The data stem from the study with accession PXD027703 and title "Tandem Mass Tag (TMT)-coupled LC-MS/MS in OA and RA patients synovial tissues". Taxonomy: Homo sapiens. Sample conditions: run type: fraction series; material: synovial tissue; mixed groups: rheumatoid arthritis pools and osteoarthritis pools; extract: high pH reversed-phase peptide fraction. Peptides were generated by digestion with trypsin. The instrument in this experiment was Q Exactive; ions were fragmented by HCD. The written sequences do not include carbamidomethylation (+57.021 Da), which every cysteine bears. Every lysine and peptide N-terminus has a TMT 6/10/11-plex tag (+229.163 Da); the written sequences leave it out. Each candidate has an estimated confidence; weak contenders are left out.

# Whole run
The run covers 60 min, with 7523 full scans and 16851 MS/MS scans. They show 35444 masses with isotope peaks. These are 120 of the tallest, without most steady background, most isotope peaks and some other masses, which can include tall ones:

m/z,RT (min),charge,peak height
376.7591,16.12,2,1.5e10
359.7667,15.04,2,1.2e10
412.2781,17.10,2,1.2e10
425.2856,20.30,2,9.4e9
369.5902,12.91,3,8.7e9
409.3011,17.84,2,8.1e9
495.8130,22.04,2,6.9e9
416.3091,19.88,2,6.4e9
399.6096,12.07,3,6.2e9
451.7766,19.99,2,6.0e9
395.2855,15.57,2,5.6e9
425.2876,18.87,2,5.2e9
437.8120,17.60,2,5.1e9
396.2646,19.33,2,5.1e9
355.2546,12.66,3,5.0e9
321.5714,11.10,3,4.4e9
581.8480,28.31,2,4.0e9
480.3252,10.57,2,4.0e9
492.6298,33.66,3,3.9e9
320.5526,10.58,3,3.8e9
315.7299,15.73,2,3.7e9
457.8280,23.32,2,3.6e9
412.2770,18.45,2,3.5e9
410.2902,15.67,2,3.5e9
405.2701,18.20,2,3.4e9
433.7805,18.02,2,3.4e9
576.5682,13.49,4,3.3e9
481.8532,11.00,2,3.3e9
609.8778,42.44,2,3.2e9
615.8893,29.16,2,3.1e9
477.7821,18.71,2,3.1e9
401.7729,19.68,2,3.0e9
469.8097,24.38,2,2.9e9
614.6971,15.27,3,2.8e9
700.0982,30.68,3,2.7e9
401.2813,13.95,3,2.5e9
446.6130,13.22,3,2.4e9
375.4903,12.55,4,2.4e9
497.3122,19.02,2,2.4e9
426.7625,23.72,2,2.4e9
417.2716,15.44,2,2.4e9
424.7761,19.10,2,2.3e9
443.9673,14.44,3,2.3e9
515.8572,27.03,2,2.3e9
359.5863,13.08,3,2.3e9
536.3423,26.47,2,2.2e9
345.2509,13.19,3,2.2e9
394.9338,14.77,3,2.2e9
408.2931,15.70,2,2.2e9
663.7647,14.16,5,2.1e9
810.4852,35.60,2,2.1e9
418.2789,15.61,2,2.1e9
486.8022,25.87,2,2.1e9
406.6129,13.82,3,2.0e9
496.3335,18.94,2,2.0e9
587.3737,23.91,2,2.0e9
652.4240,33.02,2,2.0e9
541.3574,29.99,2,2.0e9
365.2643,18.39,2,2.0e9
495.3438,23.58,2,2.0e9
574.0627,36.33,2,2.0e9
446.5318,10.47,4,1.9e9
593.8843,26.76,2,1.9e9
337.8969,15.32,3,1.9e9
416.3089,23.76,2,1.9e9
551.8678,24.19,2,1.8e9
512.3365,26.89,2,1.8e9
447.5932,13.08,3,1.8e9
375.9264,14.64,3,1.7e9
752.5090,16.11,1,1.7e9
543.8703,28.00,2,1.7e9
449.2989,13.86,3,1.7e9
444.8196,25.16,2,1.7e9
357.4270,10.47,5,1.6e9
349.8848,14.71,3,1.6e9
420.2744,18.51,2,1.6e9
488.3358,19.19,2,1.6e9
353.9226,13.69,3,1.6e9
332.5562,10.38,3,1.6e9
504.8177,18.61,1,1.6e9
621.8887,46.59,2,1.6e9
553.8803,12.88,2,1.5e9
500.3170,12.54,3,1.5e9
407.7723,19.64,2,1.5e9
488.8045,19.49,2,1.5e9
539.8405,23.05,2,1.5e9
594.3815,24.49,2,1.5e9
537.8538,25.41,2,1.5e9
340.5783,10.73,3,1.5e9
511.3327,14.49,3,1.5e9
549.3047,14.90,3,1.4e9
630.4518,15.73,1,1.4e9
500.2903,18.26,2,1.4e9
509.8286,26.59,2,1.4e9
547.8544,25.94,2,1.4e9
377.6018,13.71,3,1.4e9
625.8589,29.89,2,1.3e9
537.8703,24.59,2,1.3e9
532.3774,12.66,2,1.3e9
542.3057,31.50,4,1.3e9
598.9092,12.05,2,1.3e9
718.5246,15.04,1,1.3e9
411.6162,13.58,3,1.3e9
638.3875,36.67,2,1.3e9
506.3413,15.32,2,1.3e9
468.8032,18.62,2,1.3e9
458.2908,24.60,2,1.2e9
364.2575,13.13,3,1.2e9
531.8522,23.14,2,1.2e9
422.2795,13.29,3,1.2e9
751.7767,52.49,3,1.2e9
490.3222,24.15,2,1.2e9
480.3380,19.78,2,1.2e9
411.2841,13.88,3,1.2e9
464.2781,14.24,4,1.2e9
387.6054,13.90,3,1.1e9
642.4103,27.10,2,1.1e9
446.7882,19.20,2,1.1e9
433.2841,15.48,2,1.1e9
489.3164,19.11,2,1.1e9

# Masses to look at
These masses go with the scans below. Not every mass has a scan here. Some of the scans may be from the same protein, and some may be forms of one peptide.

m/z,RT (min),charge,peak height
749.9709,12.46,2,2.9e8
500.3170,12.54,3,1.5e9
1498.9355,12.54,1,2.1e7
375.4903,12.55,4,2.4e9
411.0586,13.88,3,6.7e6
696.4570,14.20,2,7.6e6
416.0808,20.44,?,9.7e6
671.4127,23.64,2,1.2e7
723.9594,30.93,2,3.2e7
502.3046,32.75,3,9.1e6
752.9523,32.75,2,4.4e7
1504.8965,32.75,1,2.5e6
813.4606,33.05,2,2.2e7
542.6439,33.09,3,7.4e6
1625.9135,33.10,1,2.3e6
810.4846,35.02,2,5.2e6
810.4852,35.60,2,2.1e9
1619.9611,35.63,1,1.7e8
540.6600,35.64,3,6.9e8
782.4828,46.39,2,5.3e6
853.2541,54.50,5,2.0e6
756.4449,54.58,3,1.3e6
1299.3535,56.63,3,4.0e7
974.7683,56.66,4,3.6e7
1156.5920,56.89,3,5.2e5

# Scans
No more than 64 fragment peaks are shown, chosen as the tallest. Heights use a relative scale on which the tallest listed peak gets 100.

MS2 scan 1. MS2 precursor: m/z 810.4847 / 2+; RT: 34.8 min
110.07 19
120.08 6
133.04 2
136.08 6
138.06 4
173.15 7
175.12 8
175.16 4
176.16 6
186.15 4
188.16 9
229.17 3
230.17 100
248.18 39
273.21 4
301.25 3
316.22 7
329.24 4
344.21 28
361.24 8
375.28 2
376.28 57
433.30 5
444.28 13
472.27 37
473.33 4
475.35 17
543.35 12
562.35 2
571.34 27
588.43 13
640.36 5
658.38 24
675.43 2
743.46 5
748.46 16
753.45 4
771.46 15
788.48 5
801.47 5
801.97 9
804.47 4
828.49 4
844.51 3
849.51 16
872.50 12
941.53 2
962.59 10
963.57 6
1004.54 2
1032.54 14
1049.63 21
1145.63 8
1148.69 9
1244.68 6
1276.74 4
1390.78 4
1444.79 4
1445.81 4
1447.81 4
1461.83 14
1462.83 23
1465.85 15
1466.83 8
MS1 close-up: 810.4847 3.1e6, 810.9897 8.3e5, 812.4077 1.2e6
Marked peaks: y1 at 376.28; y2 at 475.35; y3 at 588.43; y4 at 748.46; y5 at 849.51; y6 at 962.59; y7 at 1049.63; y8 at 1148.69; y9 at 1276.74; b1 at 344.21; b2 at 472.27; b3 at 571.34; b4 at 658.38; b5 at 771.46; b6 at 872.50; b7 at 1032.54; b8 at 1145.63; b9 at 1244.68; b4-H2O at 640.36; b5-H2O at 753.45; a1 at 316.22; a2 at 444.28; a3 at 543.35; a5 at 743.46; a6 at 844.51; a7 at 1004.54; parent-H2O++ at 801.47; parent-NH3++ at 801.97; immonium C(cam) at 133.04; cleaved tag at 230.17
Possible sequences: {"NQVSLTCLVK": "99%"}
Source protein: Immunoglobulin gamma-1 heavy chain (P0DOX5) (or a close relative)

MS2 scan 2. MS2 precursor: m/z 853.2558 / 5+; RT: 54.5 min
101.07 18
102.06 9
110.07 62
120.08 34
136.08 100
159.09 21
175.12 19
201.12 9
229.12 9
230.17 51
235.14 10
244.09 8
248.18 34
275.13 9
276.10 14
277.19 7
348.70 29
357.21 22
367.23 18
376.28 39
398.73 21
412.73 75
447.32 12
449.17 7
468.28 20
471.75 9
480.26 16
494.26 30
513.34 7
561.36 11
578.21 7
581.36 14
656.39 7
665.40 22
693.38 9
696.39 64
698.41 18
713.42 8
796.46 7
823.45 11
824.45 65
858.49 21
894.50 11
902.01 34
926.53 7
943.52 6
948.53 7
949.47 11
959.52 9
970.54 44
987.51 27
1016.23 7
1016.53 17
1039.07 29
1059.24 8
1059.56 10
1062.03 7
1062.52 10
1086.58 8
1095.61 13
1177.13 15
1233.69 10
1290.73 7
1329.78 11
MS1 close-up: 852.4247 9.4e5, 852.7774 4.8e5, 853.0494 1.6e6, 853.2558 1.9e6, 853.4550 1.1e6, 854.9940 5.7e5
Marked peaks: y1 at 175.12; y7 at 858.49; y9 at 1329.78; y9++ at 665.40; y14++ at 902.01; y15++ at 970.54; y16++ at 1039.07; y17++ at 1095.61; y18++ at 1177.13; y19++ at 1233.69; y22+++ at 948.53; b1 at 367.23; b2 at 468.28; b3 at 581.36; b4 at 696.39; b4++ at 348.70; b5 at 824.45; b5++ at 412.73; b6 at 987.51; b6++ at 494.26; b7 at 1086.58; y5-H2O at 656.39; a5 at 796.46; a6 at 959.52; int SL at 201.12; int LD at 229.12; int DQ at 244.09; int HH at 275.13; immonium Q at 101.07; immonium E at 102.06; immonium H at 110.07; immonium Y at 136.08; immonium W at 159.09; cleaved tag at 230.17
Possible sequences: {"HTLDQYVESDYTLLYLHHGLTSDNKPSLSWLR picked at isotope +2": "99%"}
Source protein: Rho GTPase-activating protein 1 (ARHGAP1, Q07960)

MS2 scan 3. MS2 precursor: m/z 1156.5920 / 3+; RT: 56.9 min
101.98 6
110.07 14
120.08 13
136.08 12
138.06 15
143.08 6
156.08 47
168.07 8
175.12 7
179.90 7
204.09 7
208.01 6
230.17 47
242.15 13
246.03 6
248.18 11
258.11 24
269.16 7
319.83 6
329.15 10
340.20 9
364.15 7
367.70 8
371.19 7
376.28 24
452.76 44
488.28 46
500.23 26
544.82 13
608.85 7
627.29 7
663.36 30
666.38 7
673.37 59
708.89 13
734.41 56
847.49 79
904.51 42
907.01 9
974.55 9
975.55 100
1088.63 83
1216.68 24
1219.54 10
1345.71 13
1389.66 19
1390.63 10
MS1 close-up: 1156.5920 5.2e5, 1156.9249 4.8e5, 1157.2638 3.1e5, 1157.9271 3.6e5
Marked peaks: y1 at 156.08; y2 at 269.16; y3 at 340.20; y4 at 500.23; y10 at 1219.54; y12 at 1389.66; b4 at 663.36; b5 at 734.41; b6 at 847.49; b7 at 904.51; b8 at 975.55; b9 at 1088.63; b10 at 1216.68; b11 at 1345.71; b2-NH3 at 488.28; int AA at 143.08; int LQ at 242.15; int QE at 258.11; int QEA at 329.15; int EAY at 364.15; int LQE at 371.19; immonium H at 110.07; immonium F at 120.08; immonium Y at 136.08; cleaved tag at 230.17
Possible sequences: {"FQSAAIGALQEASEAYLVGLFEDTNLCAIH": "90%"}
Source protein: Histone H3.3 (H3-3A, P84243)

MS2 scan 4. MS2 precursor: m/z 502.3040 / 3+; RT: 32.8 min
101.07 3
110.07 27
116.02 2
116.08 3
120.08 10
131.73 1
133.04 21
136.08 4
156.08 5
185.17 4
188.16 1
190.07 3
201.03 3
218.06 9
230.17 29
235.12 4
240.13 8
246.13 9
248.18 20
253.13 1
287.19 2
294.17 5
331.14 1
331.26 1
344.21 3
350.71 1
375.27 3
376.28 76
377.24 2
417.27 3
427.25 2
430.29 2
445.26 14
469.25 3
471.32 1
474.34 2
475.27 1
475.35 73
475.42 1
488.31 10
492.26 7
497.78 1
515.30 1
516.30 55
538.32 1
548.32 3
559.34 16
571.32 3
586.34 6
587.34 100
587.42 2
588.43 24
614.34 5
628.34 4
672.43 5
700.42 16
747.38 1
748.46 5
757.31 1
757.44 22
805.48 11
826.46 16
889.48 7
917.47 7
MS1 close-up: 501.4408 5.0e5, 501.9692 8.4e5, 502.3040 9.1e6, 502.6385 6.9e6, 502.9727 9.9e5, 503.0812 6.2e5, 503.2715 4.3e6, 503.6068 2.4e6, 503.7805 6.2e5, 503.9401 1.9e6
Marked peaks: y1 at 376.28; y2 at 475.35; y3 at 588.43; y4 at 748.46; y5 at 805.48; b1 at 287.19; b2 at 344.21; b3 at 445.26; b4 at 516.30; b5 at 587.34; b6 at 700.42; b7 at 757.44; b8 at 917.47; b3-H2O at 427.25; a3 at 417.27; a4 at 488.31; a5 at 559.34; a6 at 672.43; a8 at 889.48; int GC-CO at 190.07; int GC at 218.06; int LGC at 331.14; immonium C(cam) at 133.04; cleaved tag at 230.17
Possible sequences: {"GGTAALGCLVK": "99%"}
Source protein: Immunoglobulin gamma-1 heavy chain (P0DOX5) (or a close relative)

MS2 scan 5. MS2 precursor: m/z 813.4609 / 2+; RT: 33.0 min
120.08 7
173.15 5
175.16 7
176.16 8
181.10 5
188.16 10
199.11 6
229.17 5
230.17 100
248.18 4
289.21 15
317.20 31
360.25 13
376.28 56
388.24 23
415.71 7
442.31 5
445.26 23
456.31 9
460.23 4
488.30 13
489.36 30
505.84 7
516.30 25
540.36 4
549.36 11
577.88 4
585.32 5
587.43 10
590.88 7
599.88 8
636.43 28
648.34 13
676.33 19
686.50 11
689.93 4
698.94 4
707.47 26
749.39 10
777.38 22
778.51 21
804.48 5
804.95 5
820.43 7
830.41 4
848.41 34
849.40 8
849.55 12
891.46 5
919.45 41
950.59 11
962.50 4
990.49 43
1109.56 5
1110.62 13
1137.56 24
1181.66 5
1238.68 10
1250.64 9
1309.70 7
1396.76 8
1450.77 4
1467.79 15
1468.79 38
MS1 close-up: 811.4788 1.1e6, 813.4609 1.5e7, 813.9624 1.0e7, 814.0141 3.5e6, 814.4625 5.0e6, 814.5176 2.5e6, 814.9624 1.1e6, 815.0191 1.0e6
Marked peaks: y1 at 376.28; y2 at 489.36; y3 at 636.43; y4 at 707.47; y5 at 778.51; y7 at 950.59; y8 at 1110.62; y9 at 1181.66; y10 at 1238.68; b1 at 317.20; b2 at 388.24; b3 at 445.26; b4 at 516.30; b5 at 676.33; b6 at 777.38; b7 at 848.41; b8 at 919.45; b9 at 990.49; b10 at 1137.56; b11 at 1250.64; b7-H2O at 830.41; a1 at 289.21; a2 at 360.25; a4 at 488.30; a5 at 648.34; a6 at 749.39; a7 at 820.43; a8 at 891.46; a9 at 962.50; a10 at 1109.56; parent-NH3++ at 804.95; immonium F at 120.08; cleaved tag at 230.17
Possible sequences: {"SAGACTAAAFLK": "99%"}
Source protein: Cytosol aminopeptidase (LAP3, P28838)

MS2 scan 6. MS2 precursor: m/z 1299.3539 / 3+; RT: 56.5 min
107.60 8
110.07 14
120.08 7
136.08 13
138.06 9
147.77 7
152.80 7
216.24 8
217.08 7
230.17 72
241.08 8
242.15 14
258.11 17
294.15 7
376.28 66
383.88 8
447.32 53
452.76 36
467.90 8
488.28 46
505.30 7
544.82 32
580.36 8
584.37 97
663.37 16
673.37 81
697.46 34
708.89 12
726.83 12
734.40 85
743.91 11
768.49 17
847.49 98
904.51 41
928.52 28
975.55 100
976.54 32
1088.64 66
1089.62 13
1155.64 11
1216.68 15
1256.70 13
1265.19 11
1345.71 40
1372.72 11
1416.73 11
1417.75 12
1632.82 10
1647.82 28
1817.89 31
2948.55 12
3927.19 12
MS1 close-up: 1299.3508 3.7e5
Compared with scan 3, the neutral mass is about 428.29 Da heavier. Recurring here: that scan's b4, b5, b6, b7, b8, b9, b10 and b11. Moved by the same mass: that scan's y1 to 584.37 (y3 here), y2 to 697.46 (y4 here), y3 to 768.49 (y5 here), y4 to 928.52 (y6 here), y10 to 1647.82 (y12 here).
Marked peaks: y1 at 376.28; y2 at 447.32; y3 at 584.37; y4 at 697.46; y5 at 768.49; y6 at 928.52; y8 at 1155.64; y9 at 1256.70; y12 at 1647.82; b2 at 505.30; b4 at 663.37; b5 at 734.40; b6 at 847.49; b7 at 904.51; b8 at 975.55; b9 at 1088.64; b10 at 1216.68; b11 at 1345.71; b14 at 1632.82; b2-NH3 at 488.28; int SE at 217.08; int LQ at 242.15; int QE at 258.11; immonium H at 110.07; immonium F at 120.08; immonium Y at 136.08; cleaved tag at 230.17
Possible sequences: {"FQSAAIGALQEASEAYLVGLFEDTNLCAIHAK": "99%"}
Source protein: Histone H3.3 (H3-3A, P84243)

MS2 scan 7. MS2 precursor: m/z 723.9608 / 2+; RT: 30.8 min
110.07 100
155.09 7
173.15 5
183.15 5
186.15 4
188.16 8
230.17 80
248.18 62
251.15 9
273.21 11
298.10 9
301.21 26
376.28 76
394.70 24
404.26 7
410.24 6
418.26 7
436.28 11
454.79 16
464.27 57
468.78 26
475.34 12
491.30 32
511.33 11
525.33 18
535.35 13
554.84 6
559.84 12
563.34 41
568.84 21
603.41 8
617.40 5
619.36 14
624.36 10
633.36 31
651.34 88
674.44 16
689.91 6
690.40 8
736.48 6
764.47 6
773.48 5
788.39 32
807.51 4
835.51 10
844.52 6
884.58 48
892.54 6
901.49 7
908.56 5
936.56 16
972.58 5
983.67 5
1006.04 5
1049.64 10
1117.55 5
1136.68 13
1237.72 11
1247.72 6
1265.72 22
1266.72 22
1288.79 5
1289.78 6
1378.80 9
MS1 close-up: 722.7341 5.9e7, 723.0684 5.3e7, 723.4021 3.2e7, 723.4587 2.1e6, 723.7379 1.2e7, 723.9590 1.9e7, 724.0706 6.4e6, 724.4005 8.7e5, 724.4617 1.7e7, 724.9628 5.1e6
Marked peaks: y1 at 376.28; y2 at 475.34; y3 at 603.41; y4 at 674.44; y6 at 884.58; b1 at 301.21; b2 at 464.27; b3 at 563.34; b5 at 773.48; b6 at 844.52; b7 at 972.58; a1 at 273.21; a2 at 436.28; a3 at 535.35; int PIAQ at 410.24; cleaved tag at 230.17
Possible sequences: {"AYVPIAQVK": "99%"}
Source protein: Transmembrane glycoprotein NMB (GPNMB, Q14956)

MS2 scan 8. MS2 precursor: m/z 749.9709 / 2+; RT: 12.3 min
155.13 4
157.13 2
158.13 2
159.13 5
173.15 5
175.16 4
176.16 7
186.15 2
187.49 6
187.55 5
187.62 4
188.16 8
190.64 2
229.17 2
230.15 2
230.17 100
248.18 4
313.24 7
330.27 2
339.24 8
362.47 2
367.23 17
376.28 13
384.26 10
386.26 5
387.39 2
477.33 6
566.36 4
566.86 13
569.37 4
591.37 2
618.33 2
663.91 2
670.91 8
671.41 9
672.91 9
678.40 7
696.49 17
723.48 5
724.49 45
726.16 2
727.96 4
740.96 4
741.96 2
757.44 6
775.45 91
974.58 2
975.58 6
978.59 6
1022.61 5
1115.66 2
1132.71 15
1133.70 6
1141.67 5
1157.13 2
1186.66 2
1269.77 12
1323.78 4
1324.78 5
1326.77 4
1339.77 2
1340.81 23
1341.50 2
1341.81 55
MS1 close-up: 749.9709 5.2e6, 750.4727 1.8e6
Marked peaks: y1 at 376.28; y2 at 477.33; y3 at 591.37; y4 at 678.40; y5 at 775.45; y6 at 1132.71; y6++ at 566.86; b1 at 367.23; b2 at 724.49; b5 at 1022.61; y5-H2O at 757.44; a1 at 339.24; a2 at 696.49; parent-H2O++ at 740.96; cleaved tag at 230.17
Possible sequences: {"HKPSNTK": "99%"}
Source protein: Immunoglobulin gamma-1 heavy chain (P0DOX5) (or a close relative)

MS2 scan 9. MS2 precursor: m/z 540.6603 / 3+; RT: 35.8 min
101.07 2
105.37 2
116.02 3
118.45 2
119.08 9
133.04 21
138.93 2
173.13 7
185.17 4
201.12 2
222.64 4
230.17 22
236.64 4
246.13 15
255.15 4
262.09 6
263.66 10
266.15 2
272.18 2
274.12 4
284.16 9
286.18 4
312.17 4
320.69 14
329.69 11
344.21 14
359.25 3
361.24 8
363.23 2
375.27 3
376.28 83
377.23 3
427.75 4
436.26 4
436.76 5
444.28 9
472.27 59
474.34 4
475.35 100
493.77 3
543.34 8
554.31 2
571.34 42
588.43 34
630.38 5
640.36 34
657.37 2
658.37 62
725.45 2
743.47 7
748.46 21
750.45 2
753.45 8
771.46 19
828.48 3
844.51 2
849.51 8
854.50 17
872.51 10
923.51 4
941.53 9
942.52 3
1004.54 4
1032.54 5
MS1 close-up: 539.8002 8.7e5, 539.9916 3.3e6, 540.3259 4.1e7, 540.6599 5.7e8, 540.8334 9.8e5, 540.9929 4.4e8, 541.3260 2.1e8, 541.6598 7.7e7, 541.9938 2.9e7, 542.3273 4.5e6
Same neutral mass as scan 1, at another charge. Recurring here: that scan's b5, b6, b7, y1, y2, y3, y4 and y5.
Marked peaks: y1 at 376.28; y2 at 475.35; y3 at 588.43; y4 at 748.46; y5 at 849.51; b1 at 344.21; b2 at 472.27; b3 at 571.34; b4 at 658.37; b5 at 771.46; b6 at 872.51; b7 at 1032.54; y1-NH3 at 359.25; b3-NH3 at 554.31; b4-H2O at 640.36; b5-H2O at 753.45; b6-H2O at 854.50; a2 at 444.28; a3 at 543.34; a4 at 630.38; a5 at 743.47; a7 at 1004.54; int SL-CO at 173.13; int SL at 201.12; int CL-CO at 246.13; int TC at 262.09; int CL at 274.12; immonium Q at 101.07; immonium C(cam) at 133.04; cleaved tag at 230.17
Possible sequences: {"NQVSLTCLVK": "99%"}
Source protein: Immunoglobulin gamma-1 heavy chain (P0DOX5) (or a close relative)

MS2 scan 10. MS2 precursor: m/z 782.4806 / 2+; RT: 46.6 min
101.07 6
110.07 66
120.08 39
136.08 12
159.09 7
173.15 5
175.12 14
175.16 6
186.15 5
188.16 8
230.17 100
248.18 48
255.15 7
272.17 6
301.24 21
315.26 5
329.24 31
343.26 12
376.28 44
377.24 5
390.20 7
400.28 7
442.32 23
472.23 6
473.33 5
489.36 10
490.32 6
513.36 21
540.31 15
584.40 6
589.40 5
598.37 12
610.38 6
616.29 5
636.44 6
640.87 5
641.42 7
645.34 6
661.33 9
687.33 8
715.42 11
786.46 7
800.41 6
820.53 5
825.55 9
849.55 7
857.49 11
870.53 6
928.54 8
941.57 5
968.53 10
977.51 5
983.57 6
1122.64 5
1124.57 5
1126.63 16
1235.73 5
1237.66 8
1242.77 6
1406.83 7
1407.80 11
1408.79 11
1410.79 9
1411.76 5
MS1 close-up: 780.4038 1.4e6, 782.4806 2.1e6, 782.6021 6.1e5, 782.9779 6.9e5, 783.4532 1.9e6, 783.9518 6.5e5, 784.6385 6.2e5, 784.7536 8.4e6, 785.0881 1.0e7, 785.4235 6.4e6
Marked peaks: y1 at 376.28; y2 at 489.36; y3 at 636.44; y6 at 849.55; y9 at 1122.64; y10 at 1235.73; b1 at 329.24; b2 at 442.32; b3 at 513.36; b5 at 715.42; b6 at 786.46; b7 at 857.49; b8 at 928.54; a1 at 301.24; immonium F at 120.08; cleaved tag at 230.17
Possible sequences: {"VLASDAAAFLK": "99%"}
Source protein: Epidermal growth factor receptor substrate 15 (EPS15, P42566)

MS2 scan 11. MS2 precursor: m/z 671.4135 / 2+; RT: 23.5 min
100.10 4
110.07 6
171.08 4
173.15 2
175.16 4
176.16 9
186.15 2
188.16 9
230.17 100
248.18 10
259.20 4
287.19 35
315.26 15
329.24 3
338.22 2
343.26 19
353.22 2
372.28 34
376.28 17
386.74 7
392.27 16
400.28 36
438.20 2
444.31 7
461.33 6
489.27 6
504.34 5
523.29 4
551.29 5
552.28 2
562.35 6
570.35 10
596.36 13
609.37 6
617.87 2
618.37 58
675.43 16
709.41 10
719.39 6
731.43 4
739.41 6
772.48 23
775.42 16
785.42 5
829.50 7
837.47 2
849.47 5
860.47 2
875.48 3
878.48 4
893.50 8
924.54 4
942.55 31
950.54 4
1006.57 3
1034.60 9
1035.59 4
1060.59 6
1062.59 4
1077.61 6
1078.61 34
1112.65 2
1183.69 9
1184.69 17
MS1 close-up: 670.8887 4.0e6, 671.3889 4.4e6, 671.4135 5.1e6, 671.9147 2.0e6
Marked peaks: y1 at 376.28; y2 at 504.34; b1 at 329.24; b2 at 489.27; b4 at 739.41; immonium H at 110.07; cleaved tag at 230.17
Possible sequences: {"VCLHVQK": "80%", "other": "20%"}
Source protein: Integrin alpha-M (ITGAM, P11215), if the peptide is right

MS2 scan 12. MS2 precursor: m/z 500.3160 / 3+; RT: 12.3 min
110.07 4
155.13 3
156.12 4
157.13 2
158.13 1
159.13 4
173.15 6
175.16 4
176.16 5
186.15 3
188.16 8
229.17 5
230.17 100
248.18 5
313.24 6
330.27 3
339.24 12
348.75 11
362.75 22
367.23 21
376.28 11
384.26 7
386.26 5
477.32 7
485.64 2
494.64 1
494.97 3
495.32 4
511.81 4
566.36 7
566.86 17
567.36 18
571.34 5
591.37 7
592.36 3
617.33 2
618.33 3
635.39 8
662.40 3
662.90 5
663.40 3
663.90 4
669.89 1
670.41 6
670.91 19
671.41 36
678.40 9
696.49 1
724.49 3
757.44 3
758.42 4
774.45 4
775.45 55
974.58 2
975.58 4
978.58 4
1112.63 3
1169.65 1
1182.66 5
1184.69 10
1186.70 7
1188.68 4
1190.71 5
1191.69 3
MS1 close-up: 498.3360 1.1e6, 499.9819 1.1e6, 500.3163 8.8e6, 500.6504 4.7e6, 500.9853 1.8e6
Same neutral mass as scan 8, at another charge and at about the same time. Recurring here: scan 8's b1, b2, y1, y2, y3, y4, y5 and y6++.
Marked peaks: y1 at 376.28; y2 at 477.32; y3 at 591.37; y4 at 678.40; y5 at 775.45; y6++ at 566.86; b1 at 367.23; b2 at 724.49; b2++ at 362.75; b5++ at 511.81; y5-H2O at 757.44; y5-NH3 at 758.42; a1 at 339.24; a2 at 696.49; parent-NH3+++ at 494.64; immonium H at 110.07; cleaved tag at 230.17; y6++ isotope at 567.36
Possible sequences: {"HKPSNTK": "99%"}
Source protein: Immunoglobulin gamma-1 heavy chain (P0DOX5) (or a close relative)

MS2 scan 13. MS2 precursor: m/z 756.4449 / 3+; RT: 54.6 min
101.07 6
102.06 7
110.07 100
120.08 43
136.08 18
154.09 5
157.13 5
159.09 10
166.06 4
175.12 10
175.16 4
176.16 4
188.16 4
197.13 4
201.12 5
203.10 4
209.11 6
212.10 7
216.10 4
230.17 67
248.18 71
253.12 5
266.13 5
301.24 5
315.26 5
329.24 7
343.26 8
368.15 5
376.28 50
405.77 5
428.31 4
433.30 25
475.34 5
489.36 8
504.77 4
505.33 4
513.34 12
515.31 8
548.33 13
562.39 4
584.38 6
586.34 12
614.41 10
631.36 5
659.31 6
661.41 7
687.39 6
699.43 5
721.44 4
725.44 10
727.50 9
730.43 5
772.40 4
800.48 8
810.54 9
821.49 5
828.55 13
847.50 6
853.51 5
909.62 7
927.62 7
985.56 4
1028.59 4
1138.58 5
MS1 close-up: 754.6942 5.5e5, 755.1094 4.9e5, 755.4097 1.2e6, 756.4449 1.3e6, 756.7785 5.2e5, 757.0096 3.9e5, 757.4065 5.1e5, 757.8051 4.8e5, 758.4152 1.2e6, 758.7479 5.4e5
Marked peaks: y1 at 376.28; y2 at 433.30; y3 at 548.33; y4 at 661.41; y5 at 847.50; b1 at 329.24; b2 at 428.31; b4 at 614.41; b5 at 727.50; b6 at 828.55; b7 at 927.62; b6-H2O at 810.54; b7-H2O at 909.62; a1 at 301.24; immonium Q at 101.07; immonium H at 110.07; immonium W at 159.09; cleaved tag at 230.17
Possible sequences: {"VVSVLTVLHQDWLN[Deamidated]GK": "99%"}
Source protein: Immunoglobulin gamma-1 heavy chain (P0DOX5) (or a close relative)

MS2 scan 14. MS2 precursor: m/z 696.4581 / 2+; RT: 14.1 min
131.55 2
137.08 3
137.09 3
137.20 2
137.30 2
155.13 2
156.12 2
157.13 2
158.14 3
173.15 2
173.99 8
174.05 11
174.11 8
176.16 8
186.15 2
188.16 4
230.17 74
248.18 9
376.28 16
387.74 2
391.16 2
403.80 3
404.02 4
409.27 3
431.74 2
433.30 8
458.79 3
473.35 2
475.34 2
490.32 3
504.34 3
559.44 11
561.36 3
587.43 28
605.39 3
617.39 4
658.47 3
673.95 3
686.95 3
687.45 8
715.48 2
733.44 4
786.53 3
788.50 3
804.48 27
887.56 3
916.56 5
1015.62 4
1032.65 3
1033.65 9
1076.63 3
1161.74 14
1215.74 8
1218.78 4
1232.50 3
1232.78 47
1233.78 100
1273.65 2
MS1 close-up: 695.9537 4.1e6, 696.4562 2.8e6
Marked peaks: y1 at 376.28; y2 at 433.30; y3 at 504.34; y4 at 605.39; y6 at 733.44; y7 at 804.48; b1 at 587.43; b2 at 658.47; b3 at 715.48; b4 at 786.53; b5 at 887.56; b7 at 1015.62; a1 at 559.44; parent-H2O++ at 686.95; parent-NH3++ at 687.45; cleaved tag at 230.17
Possible sequences: {"KAGATAGK picked at isotope +1": "99%"}
Source protein: Histone H1.3 (H1-3, P16402)

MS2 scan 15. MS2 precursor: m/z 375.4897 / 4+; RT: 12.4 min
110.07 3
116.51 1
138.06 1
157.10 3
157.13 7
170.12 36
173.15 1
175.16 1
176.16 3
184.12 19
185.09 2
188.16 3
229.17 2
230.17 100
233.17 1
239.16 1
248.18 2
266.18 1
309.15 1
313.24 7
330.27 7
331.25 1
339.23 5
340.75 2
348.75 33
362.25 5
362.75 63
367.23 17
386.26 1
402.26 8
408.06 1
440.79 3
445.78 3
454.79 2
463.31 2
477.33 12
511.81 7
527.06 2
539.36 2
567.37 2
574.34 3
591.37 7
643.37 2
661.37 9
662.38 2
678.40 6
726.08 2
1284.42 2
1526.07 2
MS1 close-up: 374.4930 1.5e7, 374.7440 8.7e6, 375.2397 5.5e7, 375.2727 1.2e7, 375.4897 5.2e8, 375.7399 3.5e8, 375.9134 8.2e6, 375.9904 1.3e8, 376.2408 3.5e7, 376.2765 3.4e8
The same neutral mass as scan 8, at another charge and at about the same time. Recurring here: scan 8's b1, y2, y3 and y4.
Marked peaks: y2 at 477.33; y2++ at 239.16; y3 at 591.37; y4 at 678.40; b1 at 367.23; b1++ at 184.12; b2++ at 362.75; b4++ at 454.79; b5++ at 511.81; y3-NH3 at 574.34; y4-NH3 at 661.37; b4-H2O++ at 445.78; a1 at 339.23; immonium H at 110.07; cleaved tag at 230.17
Possible sequences: {"HKPSNTK": "99%"}
Source protein: Immunoglobulin gamma-1 heavy chain (P0DOX5) (or a close relative)

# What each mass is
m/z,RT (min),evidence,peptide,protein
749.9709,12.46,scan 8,HKPSNTK,Immunoglobulin gamma-1 heavy chain (P0DOX5) (or a close relative)
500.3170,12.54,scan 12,HKPSNTK,Immunoglobulin gamma-1 heavy chain (P0DOX5) (or a close relative)
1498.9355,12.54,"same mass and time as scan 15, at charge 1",HKPSNTK,Immunoglobulin gamma-1 heavy chain (P0DOX5) (or a close relative)
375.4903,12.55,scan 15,HKPSNTK,Immunoglobulin gamma-1 heavy chain (P0DOX5) (or a close relative)
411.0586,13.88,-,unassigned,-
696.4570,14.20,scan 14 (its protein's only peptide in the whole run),KAGATAGK picked at isotope +1,H1-3 (rests on one peptide)
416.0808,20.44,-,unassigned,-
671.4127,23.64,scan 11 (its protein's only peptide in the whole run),VCLHVQK (uncertain),"ITGAM, if the peptide is right (rests on one peptide)"
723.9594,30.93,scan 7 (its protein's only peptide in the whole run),AYVPIAQVK,GPNMB (rests on one peptide)
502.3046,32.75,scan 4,GGTAALGCLVK,Immunoglobulin gamma-1 heavy chain (P0DOX5) (or a close relative)
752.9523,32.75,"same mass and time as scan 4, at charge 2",GGTAALGCLVK,Immunoglobulin gamma-1 heavy chain (P0DOX5) (or a close relative)
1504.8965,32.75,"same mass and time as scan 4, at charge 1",GGTAALGCLVK,Immunoglobulin gamma-1 heavy chain (P0DOX5) (or a close relative)
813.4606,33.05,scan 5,SAGACTAAAFLK,LAP3
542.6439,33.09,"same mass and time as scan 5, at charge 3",SAGACTAAAFLK,LAP3
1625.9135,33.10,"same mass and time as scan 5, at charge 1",SAGACTAAAFLK,LAP3
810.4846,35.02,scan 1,NQVSLTCLVK,Immunoglobulin gamma-1 heavy chain (P0DOX5) (or a close relative)
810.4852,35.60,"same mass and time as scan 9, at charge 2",NQVSLTCLVK,Immunoglobulin gamma-1 heavy chain (P0DOX5) (or a close relative)
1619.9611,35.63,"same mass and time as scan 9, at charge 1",NQVSLTCLVK,Immunoglobulin gamma-1 heavy chain (P0DOX5) (or a close relative)
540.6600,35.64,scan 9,NQVSLTCLVK,Immunoglobulin gamma-1 heavy chain (P0DOX5) (or a close relative)
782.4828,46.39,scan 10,VLASDAAAFLK,EPS15
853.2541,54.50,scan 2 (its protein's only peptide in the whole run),HTLDQYVESDYTLLYLHHGLTSDNKPSLSWLR picked at isotope +2,ARHGAP1 (rests on one peptide)
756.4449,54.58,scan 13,VVSVLTVLHQDWLN[Deamidated]GK,Immunoglobulin gamma-1 heavy chain (P0DOX5) (or a close relative)
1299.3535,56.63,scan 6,FQSAAIGALQEASEAYLVGLFEDTNLCAIHAK,H3-3A
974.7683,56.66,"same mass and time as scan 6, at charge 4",FQSAAIGALQEASEAYLVGLFEDTNLCAIHAK,H3-3A
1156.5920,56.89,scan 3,FQSAAIGALQEASEAYLVGLFEDTNLCAIH,H3-3A

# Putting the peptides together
- Scans 1, 4, 8, 9, 12, 13 and 15: 4 peptides of Immunoglobulin gamma-1 heavy chain (P0DOX5). These scans cover residues 139-149, 206-212, 304-319 and 363-372 of its 449 residues. Each could also come from a close relative.
- Scans 3 and 6: 2 peptides of Histone H3.3 (H3-3A, P84243). These scans cover residues 85-116 of its 136 residues.